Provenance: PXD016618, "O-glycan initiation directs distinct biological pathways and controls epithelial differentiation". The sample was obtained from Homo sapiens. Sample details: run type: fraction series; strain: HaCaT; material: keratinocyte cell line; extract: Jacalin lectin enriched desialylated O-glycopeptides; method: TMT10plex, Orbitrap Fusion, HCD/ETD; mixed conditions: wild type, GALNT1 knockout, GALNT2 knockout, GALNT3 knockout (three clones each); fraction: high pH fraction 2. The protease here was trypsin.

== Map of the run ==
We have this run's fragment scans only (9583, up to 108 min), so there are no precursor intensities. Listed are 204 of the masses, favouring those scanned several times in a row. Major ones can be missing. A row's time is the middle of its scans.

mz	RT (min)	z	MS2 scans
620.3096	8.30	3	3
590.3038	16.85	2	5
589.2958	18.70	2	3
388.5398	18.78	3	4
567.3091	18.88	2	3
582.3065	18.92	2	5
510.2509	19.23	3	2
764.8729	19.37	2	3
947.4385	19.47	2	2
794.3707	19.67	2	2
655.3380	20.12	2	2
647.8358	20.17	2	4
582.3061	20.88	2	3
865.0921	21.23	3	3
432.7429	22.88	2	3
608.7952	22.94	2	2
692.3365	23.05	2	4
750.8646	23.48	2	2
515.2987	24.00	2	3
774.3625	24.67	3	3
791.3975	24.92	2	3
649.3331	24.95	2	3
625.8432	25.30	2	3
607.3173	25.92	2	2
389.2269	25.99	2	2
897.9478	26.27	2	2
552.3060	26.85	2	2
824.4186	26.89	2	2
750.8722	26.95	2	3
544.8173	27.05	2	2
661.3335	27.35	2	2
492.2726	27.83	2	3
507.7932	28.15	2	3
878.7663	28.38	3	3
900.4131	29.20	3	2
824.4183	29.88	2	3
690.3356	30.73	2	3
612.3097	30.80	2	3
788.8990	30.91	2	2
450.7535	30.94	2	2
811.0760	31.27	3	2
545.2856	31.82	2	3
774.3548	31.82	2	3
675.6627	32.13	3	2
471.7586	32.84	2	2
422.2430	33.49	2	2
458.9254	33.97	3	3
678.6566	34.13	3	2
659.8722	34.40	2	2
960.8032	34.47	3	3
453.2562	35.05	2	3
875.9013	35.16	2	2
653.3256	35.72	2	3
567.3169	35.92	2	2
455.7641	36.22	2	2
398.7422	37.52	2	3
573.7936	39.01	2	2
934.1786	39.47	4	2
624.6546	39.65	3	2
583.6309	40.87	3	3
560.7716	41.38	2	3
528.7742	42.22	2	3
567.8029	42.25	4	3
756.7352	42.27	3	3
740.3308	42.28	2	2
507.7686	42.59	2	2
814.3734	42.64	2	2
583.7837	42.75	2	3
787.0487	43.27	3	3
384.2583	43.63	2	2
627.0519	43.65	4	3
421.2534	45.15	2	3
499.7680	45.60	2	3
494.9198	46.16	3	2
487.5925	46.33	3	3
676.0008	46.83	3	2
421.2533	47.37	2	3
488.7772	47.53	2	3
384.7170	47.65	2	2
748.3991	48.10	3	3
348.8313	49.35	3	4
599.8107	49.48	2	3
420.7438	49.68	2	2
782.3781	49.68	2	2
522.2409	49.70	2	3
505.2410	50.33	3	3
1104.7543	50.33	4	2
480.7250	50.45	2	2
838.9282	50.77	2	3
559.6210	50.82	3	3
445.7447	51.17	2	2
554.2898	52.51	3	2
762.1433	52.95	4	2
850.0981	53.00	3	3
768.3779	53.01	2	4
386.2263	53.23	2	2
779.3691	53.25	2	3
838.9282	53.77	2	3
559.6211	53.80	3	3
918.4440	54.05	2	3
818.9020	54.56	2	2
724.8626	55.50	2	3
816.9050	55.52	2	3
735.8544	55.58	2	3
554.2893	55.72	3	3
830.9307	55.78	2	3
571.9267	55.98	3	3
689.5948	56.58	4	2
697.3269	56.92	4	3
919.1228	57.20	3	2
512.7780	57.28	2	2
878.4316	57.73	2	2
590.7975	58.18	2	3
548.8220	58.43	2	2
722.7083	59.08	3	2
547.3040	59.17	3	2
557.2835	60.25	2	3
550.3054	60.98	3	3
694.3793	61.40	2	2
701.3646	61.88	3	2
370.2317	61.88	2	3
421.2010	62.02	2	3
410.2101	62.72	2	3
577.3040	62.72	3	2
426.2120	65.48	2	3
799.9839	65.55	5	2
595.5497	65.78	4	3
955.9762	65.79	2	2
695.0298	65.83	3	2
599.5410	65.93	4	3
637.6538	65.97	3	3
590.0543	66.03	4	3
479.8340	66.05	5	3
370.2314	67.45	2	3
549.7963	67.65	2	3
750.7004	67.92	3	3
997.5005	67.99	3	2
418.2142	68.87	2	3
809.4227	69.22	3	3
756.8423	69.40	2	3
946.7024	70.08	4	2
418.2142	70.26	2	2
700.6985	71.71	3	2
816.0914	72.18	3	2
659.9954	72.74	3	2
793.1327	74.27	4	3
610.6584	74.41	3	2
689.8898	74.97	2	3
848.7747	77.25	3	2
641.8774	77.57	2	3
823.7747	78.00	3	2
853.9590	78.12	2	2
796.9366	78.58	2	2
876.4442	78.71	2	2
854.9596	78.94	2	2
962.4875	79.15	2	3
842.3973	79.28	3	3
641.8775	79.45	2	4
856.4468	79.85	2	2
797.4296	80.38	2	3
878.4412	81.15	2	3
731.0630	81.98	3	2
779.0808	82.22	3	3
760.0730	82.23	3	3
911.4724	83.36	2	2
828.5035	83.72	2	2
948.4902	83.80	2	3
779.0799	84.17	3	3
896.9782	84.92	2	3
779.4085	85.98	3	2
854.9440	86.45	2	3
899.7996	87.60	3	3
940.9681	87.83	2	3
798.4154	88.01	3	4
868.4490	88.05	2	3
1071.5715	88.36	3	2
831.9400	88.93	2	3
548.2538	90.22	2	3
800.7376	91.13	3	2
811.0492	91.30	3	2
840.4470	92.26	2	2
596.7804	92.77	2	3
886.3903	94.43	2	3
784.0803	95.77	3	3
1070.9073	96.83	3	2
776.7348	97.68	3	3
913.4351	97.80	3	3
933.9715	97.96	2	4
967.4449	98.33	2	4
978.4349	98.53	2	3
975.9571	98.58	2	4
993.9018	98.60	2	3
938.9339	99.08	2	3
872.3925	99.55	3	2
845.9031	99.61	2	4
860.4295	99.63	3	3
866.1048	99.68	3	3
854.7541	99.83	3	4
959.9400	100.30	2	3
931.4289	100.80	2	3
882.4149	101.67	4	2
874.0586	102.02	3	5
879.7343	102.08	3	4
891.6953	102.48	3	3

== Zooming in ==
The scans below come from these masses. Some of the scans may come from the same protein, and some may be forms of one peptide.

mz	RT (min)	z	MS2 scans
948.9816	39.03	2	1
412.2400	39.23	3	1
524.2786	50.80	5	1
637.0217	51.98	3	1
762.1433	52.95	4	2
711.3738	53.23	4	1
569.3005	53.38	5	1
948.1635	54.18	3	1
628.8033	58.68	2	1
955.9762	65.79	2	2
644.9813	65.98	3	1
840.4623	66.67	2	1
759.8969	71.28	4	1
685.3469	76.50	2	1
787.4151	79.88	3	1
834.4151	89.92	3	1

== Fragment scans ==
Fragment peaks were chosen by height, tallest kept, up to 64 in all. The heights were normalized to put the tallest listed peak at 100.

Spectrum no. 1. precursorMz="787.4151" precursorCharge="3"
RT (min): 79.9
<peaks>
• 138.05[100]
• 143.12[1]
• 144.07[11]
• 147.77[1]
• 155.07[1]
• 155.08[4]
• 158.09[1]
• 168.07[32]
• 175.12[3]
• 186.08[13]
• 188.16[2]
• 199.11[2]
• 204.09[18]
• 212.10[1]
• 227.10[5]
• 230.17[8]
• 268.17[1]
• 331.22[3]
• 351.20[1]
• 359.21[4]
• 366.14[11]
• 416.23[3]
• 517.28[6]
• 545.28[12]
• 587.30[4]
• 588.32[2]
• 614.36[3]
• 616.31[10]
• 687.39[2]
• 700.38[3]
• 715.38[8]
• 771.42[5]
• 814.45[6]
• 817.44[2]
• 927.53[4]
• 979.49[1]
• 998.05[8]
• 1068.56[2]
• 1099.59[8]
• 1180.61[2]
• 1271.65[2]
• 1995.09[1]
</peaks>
What it could be:
1. [TMT6plex]-EGEAVVLPEVEPGLT[Glycan:O-HexNAc1Hex1]AR (fairly confident, 90%)
Peak labels:
ion	m/z
y1	175.12
y6	614.36
y10	1068.56
b1	359.21
b2	416.23
b3	545.28
b4	616.31
b5	715.38
b6	814.45
b7	927.53
y1-NH3	158.09
a1	331.22
a3	517.28
a4	588.32
a5	687.39
HexNAc fragment oxonium	138.05
HexNAc fragment oxonium	144.07
HexNAc-2H2O oxonium	168.07
HexNAc-H2O oxonium	186.08
HexNAc oxonium	204.09
HexHexNAc oxonium	366.14
Y0^2	998.05
Y1^2	1099.59
Y0	1995.09
p^2	1180.61
internal PG	155.08
internal PE-CO	199.11
internal PE	227.10
internal PGL	268.17
whole tag	230.17

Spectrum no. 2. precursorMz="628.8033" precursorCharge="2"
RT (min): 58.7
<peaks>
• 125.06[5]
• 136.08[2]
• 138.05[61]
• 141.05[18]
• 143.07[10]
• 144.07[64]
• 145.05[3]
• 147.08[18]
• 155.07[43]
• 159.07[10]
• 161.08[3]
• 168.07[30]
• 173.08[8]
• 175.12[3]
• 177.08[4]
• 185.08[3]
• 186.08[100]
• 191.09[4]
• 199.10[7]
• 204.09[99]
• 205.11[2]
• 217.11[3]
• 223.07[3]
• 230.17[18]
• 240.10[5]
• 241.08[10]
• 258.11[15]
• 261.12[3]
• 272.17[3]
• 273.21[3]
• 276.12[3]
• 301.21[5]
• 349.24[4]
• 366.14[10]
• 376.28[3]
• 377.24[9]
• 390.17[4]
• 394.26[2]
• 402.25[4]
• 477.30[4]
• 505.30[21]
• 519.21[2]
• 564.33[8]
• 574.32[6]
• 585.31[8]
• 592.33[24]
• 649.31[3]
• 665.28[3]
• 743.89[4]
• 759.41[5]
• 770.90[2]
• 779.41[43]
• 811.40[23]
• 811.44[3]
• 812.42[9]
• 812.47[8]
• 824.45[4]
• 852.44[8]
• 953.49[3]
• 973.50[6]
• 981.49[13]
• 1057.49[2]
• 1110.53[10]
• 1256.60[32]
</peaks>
What it could be:
1. [TMT6plex]-FQSPYEEQ (confident, 99%)
Peak labels:
ion	m/z
y1	147.08
y2	276.12
y5	665.28
b1	377.24
b2	505.30
b3	592.33
b5	852.44
b6	981.49
b7	1110.53
y2-H2O	258.11
b3-H2O	574.32
a1	349.24
a2	477.30
a3	564.33
a5	824.45
a6	953.49
p	1256.60
imm(Y)	136.08
whole tag	230.17

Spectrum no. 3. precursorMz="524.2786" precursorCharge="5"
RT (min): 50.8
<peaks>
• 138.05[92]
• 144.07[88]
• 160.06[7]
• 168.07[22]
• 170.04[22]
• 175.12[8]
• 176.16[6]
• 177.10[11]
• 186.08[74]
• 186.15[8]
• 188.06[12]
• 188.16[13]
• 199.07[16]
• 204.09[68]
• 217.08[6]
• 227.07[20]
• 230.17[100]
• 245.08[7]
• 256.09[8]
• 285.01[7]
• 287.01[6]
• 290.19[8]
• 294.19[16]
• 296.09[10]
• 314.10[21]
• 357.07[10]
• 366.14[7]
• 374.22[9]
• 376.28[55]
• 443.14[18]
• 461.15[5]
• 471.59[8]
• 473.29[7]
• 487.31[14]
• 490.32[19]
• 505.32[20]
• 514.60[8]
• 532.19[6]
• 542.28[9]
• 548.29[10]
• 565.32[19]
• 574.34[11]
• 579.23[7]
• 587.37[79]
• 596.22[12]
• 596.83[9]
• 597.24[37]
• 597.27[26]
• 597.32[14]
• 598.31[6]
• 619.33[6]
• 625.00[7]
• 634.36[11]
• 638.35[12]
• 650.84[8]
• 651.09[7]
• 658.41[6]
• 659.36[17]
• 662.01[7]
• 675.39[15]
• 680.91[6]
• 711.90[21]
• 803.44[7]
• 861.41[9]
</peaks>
What it could be:
1. [TMT6plex]-GSLGDSDGK[TMT6plex]HETVNQEEK[TMT6plex] (confident, 99%)
Peak labels:
ion	m/z
y1	376.28
y2	505.32
y3	634.36
b2	374.22
b3	487.31
b5	659.36
b7	861.41
b9^2	638.35
b10^3	471.59
b11^3	514.60
b12^3	548.29
b14^3	619.33
b15^3	662.01
whole tag	230.17

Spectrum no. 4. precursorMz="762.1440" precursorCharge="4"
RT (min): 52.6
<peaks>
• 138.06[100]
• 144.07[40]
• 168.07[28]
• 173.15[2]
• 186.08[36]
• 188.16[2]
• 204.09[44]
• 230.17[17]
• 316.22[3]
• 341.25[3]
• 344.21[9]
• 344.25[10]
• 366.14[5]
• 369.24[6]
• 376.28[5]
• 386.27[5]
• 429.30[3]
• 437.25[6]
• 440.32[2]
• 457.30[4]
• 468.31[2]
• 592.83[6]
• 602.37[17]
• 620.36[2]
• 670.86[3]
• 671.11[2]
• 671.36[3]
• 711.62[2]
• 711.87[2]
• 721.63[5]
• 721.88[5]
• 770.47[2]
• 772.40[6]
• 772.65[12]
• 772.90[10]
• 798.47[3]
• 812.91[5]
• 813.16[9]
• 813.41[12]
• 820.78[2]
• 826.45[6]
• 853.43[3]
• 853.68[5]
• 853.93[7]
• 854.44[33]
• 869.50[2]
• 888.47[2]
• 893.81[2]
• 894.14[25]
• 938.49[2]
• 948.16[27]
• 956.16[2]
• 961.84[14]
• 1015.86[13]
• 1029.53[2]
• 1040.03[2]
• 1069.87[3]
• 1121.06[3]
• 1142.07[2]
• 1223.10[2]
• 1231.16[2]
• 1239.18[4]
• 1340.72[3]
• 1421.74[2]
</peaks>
What it could be:
1. [TMT6plex]-RVPSEAPPTEVPDRDPEK[TMT6plex] plus O-linked sugar of composition HexNAc2Hex1 (+568.212 Da), site not determined (fairly confident, 90%)
Peak labels:
ion	m/z
y1	376.28
y3	602.37
y5^2	437.25
y8^2	592.83
b1	386.27
b5	798.47
b6	869.50
b15^2	938.49
b2-NH3	468.31
a5	770.47
HexNAc fragment oxonium	138.06
HexNAc fragment oxonium	144.07
HexNAc-2H2O oxonium	168.07
HexNAc-H2O oxonium	186.08
HexNAc oxonium	204.09
HexHexNAc oxonium	366.14
Y1^4	670.86
Y0^3	826.45
Y1^3	894.14
Y0^2	1239.18
Y1^2	1340.72
p^3	1015.86
whole tag	230.17
Y1^4 isotope	671.11
Y1^4 2nd isotope	671.36

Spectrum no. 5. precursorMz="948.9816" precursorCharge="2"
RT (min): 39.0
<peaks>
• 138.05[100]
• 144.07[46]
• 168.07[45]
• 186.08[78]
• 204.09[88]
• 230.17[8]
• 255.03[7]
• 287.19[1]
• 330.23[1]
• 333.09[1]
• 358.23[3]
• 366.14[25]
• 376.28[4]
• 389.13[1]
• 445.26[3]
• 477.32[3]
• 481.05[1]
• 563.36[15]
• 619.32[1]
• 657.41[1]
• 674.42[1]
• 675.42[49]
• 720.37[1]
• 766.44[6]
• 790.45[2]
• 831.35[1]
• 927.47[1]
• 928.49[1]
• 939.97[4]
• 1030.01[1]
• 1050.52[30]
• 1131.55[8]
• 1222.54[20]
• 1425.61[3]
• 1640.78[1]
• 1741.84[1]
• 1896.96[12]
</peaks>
What it could be:
1. [TMT6plex]-GASSSTNDASDPTTK[TMT6plex] (confident, 99%)
Peak labels:
ion	m/z
y1	376.28
y2	477.32
y4	675.42
y5	790.45
b1	287.19
b2	358.23
b3	445.26
b5	619.32
b6	720.37
b11	1222.54
y4-H2O	657.41
a2	330.23
p-H2O^2	939.97
p	1896.96
whole tag	230.17

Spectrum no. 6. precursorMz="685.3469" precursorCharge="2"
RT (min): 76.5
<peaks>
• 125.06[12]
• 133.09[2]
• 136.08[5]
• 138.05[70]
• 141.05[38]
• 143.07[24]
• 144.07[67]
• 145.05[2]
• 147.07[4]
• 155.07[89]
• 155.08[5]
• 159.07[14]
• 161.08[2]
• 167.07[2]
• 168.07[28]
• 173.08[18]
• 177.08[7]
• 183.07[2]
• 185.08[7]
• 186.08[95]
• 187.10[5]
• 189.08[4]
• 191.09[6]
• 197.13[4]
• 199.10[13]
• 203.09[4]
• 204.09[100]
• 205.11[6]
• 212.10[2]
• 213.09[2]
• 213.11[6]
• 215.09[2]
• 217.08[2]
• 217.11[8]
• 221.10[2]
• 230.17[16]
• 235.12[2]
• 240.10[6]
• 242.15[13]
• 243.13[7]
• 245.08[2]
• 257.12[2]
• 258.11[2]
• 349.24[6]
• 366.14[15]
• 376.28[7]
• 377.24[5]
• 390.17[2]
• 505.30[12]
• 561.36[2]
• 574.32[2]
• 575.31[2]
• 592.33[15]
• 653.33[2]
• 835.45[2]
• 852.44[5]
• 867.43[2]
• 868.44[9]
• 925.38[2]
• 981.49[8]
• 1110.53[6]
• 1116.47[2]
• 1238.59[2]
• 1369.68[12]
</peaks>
Against scan 2, the neutral mass is about 113.09 Da heavier. Recurring here: that scan's b1, b2, b3, b5, b6 and b7.
What it could be:
1. [TMT6plex]-FQSPYEEQL (fairly confident, 90%)
Peak labels:
ion	m/z
b1	377.24
b2	505.30
b3	592.33
b5	852.44
b6	981.49
b7	1110.53
b8	1238.59
y2-H2O	242.15
y2-NH3	243.13
b3-H2O	574.32
a1	349.24
p	1369.68
imm(Y)	136.08
whole tag	230.17

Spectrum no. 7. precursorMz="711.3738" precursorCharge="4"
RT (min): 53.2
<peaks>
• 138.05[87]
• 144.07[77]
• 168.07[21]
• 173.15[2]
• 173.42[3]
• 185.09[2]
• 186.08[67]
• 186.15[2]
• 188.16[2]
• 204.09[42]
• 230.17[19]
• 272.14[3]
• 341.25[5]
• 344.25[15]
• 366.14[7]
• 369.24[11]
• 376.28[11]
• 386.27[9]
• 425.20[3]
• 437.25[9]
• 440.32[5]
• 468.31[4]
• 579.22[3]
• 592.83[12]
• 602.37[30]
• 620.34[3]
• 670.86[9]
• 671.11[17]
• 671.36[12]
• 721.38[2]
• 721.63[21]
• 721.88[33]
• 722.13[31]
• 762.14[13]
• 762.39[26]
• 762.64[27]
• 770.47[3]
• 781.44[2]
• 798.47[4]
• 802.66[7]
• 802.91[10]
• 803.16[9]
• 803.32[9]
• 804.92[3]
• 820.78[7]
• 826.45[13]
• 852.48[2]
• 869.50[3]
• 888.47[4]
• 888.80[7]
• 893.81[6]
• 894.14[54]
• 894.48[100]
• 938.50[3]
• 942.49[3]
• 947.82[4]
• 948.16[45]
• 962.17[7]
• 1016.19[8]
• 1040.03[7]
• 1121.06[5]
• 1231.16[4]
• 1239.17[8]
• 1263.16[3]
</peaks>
What it could be:
1. [TMT6plex]-RVPSEAPPTEVPDRDPEK[TMT6plex] and O-linked sugar of composition HexNAc1Hex1 (+365.132 Da), position not fixed by the fragments (fairly confident, 90%)
Peak labels:
ion	m/z
y1	376.28
y3	602.37
y5^2	437.25
y8^2	592.83
y12^2	804.92
b1	386.27
b5	798.47
b6	869.50
b15^2	938.50
b2-NH3	468.31
b5-NH3	781.44
b6-NH3	852.48
a5	770.47
HexNAc fragment oxonium	138.05
HexNAc fragment oxonium	144.07
HexNAc-2H2O oxonium	168.07
HexNAc-H2O oxonium	186.08
HexNAc oxonium	204.09
HexHexNAc oxonium	366.14
Y1^4	670.86
Y0^3	826.45
Y1^3	894.14
Y0^2	1239.17
p^3	948.16
internal PS	185.09
internal DR	272.14
internal PPTE	425.20
whole tag	230.17
Y1^4 isotope	671.11
Y1^4 2nd isotope	671.36
Y1^3 isotope	894.48

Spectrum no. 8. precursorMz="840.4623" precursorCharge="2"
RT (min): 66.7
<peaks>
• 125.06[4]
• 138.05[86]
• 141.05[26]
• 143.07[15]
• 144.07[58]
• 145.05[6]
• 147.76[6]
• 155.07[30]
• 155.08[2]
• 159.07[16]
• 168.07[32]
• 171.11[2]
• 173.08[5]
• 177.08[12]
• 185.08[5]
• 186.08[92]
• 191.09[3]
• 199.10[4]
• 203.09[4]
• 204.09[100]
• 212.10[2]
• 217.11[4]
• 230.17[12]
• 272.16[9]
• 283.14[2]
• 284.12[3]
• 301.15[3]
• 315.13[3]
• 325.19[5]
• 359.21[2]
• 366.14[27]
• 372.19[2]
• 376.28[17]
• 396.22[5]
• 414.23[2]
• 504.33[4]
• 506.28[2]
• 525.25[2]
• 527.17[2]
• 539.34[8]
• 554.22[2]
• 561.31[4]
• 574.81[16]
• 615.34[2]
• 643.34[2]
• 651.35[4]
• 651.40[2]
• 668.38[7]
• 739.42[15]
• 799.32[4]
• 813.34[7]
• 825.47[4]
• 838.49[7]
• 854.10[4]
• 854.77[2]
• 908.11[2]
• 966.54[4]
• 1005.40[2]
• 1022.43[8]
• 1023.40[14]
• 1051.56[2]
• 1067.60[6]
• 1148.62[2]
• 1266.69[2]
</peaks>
What it could be:
1. SALAAAQTQVAEYK[TMT6plex] (fairly confident, 90%)
Peak labels:
ion	m/z
y1	376.28
y2	539.34
y3	668.38
y4	739.42
y5	838.49
y6	966.54
y7	1067.60
y9	1266.69
b3	272.16
b5	414.23
b4-H2O	325.19
b5-H2O	396.22
whole tag	230.17

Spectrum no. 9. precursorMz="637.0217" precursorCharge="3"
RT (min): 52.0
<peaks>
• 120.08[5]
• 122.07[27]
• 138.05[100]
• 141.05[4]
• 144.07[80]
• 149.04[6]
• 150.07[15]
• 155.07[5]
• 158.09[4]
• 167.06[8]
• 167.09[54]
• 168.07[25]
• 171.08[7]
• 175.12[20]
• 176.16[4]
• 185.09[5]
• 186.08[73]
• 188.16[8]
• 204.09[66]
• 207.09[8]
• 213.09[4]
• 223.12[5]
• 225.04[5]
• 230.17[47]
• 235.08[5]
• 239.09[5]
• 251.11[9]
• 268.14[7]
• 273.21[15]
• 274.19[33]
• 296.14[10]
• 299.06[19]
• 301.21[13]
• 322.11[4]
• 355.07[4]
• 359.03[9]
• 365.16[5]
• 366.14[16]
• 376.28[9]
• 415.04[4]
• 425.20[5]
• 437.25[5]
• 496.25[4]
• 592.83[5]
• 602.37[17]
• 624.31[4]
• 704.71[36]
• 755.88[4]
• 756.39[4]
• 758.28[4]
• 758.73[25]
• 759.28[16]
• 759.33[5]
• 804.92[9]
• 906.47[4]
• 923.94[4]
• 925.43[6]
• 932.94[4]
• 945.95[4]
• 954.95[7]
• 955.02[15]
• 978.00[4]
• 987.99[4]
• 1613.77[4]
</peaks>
What it could be:
1. [TMT6plex]-APPTEVPDRDPEK[TMT6plex] (tentative, 50%)
Peak labels:
ion	m/z
y1	376.28
y3	602.37
y5^2	437.25
y8^2	592.83
y12^2	804.92
b1	301.21
a1	273.21
p^2	955.02
whole tag	230.17

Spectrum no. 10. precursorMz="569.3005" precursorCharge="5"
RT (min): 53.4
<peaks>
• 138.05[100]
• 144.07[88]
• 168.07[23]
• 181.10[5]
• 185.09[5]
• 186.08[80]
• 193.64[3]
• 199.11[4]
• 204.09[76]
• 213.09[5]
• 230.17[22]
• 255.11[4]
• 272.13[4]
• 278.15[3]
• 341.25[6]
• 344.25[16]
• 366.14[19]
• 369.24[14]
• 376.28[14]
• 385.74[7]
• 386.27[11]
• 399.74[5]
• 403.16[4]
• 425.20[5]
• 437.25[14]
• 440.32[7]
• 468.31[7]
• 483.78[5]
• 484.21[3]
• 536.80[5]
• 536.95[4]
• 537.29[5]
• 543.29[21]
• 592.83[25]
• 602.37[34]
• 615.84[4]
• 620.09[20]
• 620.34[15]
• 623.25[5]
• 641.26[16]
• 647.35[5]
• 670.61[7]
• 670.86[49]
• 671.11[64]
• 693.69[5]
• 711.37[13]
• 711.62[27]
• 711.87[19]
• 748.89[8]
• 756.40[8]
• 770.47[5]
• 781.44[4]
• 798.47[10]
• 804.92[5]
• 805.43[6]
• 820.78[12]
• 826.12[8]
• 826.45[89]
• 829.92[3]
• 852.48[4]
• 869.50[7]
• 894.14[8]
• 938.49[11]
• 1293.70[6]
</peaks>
What it could be:
1. [TMT6plex]-RVPSEAPPTEVPDRDPEK[TMT6plex], carrying O-linked sugar of composition HexNAc1Hex1 (+365.132 Da) at an undetermined site (fairly confident, 90%)
Peak labels:
ion	m/z
y1	376.28
y3	602.37
y5^2	437.25
y7^2	543.29
y8^2	592.83
y11^2	756.40
y12^2	804.92
y12^3	536.95
b1	386.27
b1^2	193.64
b5	798.47
b5^2	399.74
b6	869.50
b7^2	483.78
b10	1293.70
b10^2	647.35
b15^2	938.49
b2-NH3	468.31
b5-NH3	781.44
b6-NH3	852.48
a5	770.47
HexNAc fragment oxonium	138.05
HexNAc fragment oxonium	144.07
HexNAc-2H2O oxonium	168.07
HexNAc-H2O oxonium	186.08
HexNAc oxonium	204.09
HexHexNAc oxonium	366.14
Y0^4	620.09
Y1^4	670.86
Y0^3	826.45
Y1^3	894.14
p^4	711.37
internal PT-H2O	181.10
internal PS	185.09
internal PT	199.11
internal PD	213.09
internal DR	272.13
internal PPTE	425.20
internal PDRD	484.21
whole tag	230.17
Y0^4 isotope	620.34
Y1^4 isotope	671.11
p^4 isotope	711.62
p^4 2nd isotope	711.87
y12^2 isotope	805.43

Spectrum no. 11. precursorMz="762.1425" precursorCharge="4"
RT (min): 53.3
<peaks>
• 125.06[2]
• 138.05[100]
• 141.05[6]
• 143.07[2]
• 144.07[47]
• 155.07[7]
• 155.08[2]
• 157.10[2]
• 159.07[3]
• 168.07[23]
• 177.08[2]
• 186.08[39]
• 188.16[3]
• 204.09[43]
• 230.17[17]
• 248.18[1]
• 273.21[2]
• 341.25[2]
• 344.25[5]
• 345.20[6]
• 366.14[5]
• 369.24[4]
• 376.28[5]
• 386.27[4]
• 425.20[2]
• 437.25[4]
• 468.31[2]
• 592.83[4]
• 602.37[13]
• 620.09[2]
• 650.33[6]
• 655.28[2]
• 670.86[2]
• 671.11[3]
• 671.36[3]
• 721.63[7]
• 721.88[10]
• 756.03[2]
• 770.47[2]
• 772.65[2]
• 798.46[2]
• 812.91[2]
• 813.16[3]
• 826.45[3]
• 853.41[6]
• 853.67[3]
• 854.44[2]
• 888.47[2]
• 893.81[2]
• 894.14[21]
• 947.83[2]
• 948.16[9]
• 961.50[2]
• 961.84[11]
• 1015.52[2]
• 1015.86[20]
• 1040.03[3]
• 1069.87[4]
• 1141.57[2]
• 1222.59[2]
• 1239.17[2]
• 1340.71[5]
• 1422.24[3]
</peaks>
What it could be: no confident match

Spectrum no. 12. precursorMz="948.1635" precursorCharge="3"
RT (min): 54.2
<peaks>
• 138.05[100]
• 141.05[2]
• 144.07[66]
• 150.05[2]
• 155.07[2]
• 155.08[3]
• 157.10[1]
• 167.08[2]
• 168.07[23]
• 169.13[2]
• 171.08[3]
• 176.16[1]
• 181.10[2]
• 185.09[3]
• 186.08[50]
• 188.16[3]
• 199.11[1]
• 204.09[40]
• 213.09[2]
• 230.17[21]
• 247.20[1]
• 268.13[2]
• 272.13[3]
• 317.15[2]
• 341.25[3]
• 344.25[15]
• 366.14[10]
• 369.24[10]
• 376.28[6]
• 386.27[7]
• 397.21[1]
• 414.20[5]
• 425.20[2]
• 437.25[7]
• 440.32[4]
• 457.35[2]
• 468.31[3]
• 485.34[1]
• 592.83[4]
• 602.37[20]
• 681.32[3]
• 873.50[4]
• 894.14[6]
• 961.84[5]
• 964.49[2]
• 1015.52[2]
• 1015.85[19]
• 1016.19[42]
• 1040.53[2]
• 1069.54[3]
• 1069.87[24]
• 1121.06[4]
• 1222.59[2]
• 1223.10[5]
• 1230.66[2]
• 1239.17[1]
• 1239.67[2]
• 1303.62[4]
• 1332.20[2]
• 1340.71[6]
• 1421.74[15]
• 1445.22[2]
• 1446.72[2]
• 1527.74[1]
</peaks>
What it could be: unidentified

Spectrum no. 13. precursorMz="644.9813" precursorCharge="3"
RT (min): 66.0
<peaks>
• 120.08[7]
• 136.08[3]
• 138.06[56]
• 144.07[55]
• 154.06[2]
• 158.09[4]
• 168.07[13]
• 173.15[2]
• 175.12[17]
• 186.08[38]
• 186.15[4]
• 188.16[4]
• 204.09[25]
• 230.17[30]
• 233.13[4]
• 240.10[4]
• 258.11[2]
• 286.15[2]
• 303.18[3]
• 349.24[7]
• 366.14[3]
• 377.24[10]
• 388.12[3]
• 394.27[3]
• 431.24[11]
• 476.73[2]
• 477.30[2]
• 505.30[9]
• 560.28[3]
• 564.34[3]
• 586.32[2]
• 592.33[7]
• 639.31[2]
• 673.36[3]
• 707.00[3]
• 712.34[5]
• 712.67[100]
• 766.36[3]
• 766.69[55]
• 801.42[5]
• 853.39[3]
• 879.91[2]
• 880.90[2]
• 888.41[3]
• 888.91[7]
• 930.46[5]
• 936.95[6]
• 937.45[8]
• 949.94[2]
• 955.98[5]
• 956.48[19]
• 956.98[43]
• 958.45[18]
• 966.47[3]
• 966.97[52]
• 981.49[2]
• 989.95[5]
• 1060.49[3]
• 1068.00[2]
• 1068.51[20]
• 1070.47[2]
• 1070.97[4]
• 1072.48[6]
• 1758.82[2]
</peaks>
What it could be:
1. [TMT6plex]-FQSPYEEQLEQQR with a sodium ion in place of a proton (+21.982 Da) (unlocalised) (tentative, 40%)
Peak labels:
ion	m/z
y1	175.12
y2	303.18
y3	431.24
y4	560.28
y5	673.36
y6	801.42
y7	930.46
b1	377.24
b2	505.30
b3	592.33
b12	1758.82
y1-NH3	158.09
y2-NH3	286.15
a1	349.24
a2	477.30
a3	564.34
p-NH3^3	639.31
p^2	966.97
imm(F)	120.08
imm(Y)	136.08
whole tag	230.17

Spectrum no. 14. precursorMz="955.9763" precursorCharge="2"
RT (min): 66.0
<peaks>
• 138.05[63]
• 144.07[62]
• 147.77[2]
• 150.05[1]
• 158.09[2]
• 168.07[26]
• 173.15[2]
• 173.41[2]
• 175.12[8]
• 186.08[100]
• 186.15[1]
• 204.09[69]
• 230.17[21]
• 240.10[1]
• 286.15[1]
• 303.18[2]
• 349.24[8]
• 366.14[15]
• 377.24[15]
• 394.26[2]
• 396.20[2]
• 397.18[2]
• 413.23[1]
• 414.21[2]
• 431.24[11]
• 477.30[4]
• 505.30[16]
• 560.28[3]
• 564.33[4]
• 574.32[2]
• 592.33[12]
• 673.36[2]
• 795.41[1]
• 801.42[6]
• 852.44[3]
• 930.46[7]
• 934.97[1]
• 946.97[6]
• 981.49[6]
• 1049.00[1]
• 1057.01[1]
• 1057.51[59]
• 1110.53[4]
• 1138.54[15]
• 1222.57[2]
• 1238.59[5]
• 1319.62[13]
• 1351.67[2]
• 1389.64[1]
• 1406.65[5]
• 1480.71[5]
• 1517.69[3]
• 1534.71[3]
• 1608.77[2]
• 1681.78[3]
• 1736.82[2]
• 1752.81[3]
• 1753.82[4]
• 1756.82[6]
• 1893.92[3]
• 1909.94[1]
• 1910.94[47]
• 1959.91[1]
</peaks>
Compared with scan 6, this peptide measures about 541.26 Da heavier. Recurring here: that scan's b1, b2, b3, b5, b6, b7 and b8.
What it could be:
1. [TMT6plex]-FQSPYEEQLEQQR (confident, 99%)
Peak labels:
ion	m/z
y1	175.12
y2	303.18
y3	431.24
y4	560.28
y5	673.36
y6	801.42
y7	930.46
y9	1222.57
y10	1319.62
y11	1406.65
y12	1534.71
b1	377.24
b2	505.30
b3	592.33
b5	852.44
b6	981.49
b7	1110.53
b8	1238.59
b9	1351.67
b10	1480.71
b11	1608.77
b12	1736.82
y1-NH3	158.09
y2-NH3	286.15
y3-H2O	413.23
y3-NH3	414.21
y12-NH3	1517.69
b3-H2O	574.32
a1	349.24
a2	477.30
a3	564.33
p-H2O^2	946.97
p	1910.94
whole tag	230.17

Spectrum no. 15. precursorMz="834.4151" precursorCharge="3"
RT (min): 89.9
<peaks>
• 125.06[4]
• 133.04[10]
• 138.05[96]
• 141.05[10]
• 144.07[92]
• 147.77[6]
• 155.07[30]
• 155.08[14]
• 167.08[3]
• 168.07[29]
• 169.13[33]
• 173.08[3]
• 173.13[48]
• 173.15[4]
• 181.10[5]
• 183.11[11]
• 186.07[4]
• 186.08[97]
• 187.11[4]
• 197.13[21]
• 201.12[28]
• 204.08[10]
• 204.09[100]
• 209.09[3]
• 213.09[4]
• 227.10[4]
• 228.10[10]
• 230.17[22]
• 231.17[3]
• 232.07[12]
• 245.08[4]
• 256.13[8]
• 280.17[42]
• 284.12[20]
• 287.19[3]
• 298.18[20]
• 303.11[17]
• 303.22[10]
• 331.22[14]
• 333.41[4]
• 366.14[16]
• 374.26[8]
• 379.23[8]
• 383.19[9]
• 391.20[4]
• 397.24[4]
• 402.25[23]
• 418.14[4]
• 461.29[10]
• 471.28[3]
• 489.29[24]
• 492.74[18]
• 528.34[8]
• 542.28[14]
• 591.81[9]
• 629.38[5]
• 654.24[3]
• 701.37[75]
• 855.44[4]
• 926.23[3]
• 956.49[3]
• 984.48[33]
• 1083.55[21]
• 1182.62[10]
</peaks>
What it could be:
1. [TMT6plex]-TASPDPGEVVSSAC[Carbamidomethyl]AADEPVTVL (fairly confident, 90%)
Peak labels:
ion	m/z
y2	231.17
y5	528.34
b1	331.22
b2	402.25
b3	489.29
b5	701.37
b7	855.44
b8	984.48
b9	1083.55
b10	1182.62
b3-H2O	471.28
a1	303.22
a2	374.26
a3	461.29
a8	956.49
internal ASP	256.13
internal PVT-H2O	280.17
internal PGE	284.12
internal PVT	298.18
internal AC[Carbamidomethyl]A	303.11
internal PGEV	383.19
internal PVTV	397.24
internal C[Carbamidomethyl]AAD	418.14
imm(C(cam))	133.04
whole tag	230.17

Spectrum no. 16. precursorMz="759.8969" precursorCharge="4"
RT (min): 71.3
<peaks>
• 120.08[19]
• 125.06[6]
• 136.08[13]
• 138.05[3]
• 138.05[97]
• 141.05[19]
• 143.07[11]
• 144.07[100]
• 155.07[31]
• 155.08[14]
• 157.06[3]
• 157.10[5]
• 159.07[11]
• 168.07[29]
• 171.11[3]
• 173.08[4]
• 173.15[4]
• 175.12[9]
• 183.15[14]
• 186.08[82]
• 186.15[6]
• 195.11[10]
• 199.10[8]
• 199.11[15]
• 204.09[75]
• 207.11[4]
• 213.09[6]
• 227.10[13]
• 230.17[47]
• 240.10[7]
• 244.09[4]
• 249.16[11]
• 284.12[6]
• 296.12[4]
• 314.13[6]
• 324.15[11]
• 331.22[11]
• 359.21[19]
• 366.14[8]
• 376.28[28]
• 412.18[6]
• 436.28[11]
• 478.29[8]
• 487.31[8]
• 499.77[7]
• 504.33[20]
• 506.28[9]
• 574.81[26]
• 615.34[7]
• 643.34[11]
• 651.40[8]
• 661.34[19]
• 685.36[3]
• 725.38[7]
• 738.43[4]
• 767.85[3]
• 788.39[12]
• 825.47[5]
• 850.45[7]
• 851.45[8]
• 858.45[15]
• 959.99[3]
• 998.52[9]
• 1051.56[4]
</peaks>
What it could be:
1. LYAPTHK[TMT6plex]EAEFQAPPEPIQQEVER (leaning, 65%)
Peak labels:
ion	m/z
y1	175.12
y6	788.39
y8	998.52
y8^2	499.77
y11^2	661.34
b10^2	685.36
b13^2	858.45
a2	249.16
imm(F)	120.08
imm(Y)	136.08
whole tag	230.17

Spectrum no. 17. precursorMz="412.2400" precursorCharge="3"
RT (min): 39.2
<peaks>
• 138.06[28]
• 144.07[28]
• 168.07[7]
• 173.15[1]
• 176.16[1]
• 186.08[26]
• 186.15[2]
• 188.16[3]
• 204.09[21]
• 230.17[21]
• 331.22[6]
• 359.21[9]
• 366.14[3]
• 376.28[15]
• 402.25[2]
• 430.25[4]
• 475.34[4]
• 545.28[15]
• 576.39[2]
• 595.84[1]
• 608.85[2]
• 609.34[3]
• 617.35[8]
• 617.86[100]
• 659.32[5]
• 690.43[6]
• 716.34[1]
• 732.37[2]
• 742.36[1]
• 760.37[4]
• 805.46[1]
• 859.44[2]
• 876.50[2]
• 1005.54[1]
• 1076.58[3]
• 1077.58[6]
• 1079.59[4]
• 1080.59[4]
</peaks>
What it could be:
1. [TMT6plex]-EADNTVK[TMT6plex] (confident, 99%)
Peak labels:
ion	m/z
y1	376.28
y2	475.34
y3	576.39
y4	690.43
y5	805.46
y6	876.50
b1	359.21
b2	430.25
b3	545.28
b4	659.32
b5	760.37
b6	859.44
b5-H2O	742.36
a1	331.22
a2	402.25
a5	732.37
p^2	617.86
whole tag	230.17

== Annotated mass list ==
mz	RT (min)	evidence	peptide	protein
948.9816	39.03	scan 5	[TMT6plex]-GASSSTNDASDPTTK[TMT6plex]	CPD
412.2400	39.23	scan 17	[TMT6plex]-EADNTVK[TMT6plex]	EFNB1
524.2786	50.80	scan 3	[TMT6plex]-GSLGDSDGK[TMT6plex]HETVNQEEK[TMT6plex]	EFNB1
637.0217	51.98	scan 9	[TMT6plex]-APPTEVPDRDPEK[TMT6plex] (uncertain)	DAG1, if the peptide is right
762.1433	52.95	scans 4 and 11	[TMT6plex]-RVPSEAPPTEVPDRDPEK[TMT6plex], carrying O-linked sugar of composition HexNAc2Hex1 (+568.212 Da) at an undetermined site	DAG1
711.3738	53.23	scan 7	[TMT6plex]-RVPSEAPPTEVPDRDPEK[TMT6plex], carrying O-linked sugar of composition HexNAc1Hex1 (+365.132 Da) at an undetermined site	DAG1
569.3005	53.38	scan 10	[TMT6plex]-RVPSEAPPTEVPDRDPEK[TMT6plex] and O-linked sugar of composition HexNAc1Hex1 (+365.132 Da), position not fixed by the fragments	DAG1
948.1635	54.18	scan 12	unknown	-
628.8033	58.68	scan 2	[TMT6plex]-FQSPYEEQ	GOLIM4
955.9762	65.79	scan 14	[TMT6plex]-FQSPYEEQLEQQR	GOLIM4
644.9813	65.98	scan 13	[TMT6plex]-FQSPYEEQLEQQR with a sodium ion in place of a proton (+21.982 Da) (unlocalised) (only a guess)	GOLIM4, if the peptide is right
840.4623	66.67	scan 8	SALAAAQTQVAEYK[TMT6plex]	GOLIM4
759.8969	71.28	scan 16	LYAPTHK[TMT6plex]EAEFQAPPEPIQQEVER (uncertain)	GOLIM4, if the peptide is right
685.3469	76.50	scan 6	[TMT6plex]-FQSPYEEQL	GOLIM4
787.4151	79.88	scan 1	[TMT6plex]-EGEAVVLPEVEPGLT[Glycan:O-HexNAc1Hex1]AR	SDC1
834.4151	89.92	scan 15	[TMT6plex]-TASPDPGEVVSSAC[Carbamidomethyl]AADEPVTVL	DAG1

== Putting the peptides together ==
- Scans 2, 6, 8 and 14: 4 peptides of Golgi integral membrane protein 4 (GOLIM4, O00461). These scans cover residues 222-235 and 403-415 of its 696 residues. Scans 13 and 16 may belong here too.
- Scans 3 and 17: 2 peptides of Ephrin-B1 (EFNB1, P98172). These scans cover residues 184-190 and 200-217 of its 346 residues.
- Scans 4, 7, 10 and 15: 2 peptides of Dystroglycan 1 (DAG1, Q14118). These scans cover residues 169-191 and 726-743 of its 895 residues. Scan 9 may belong here too.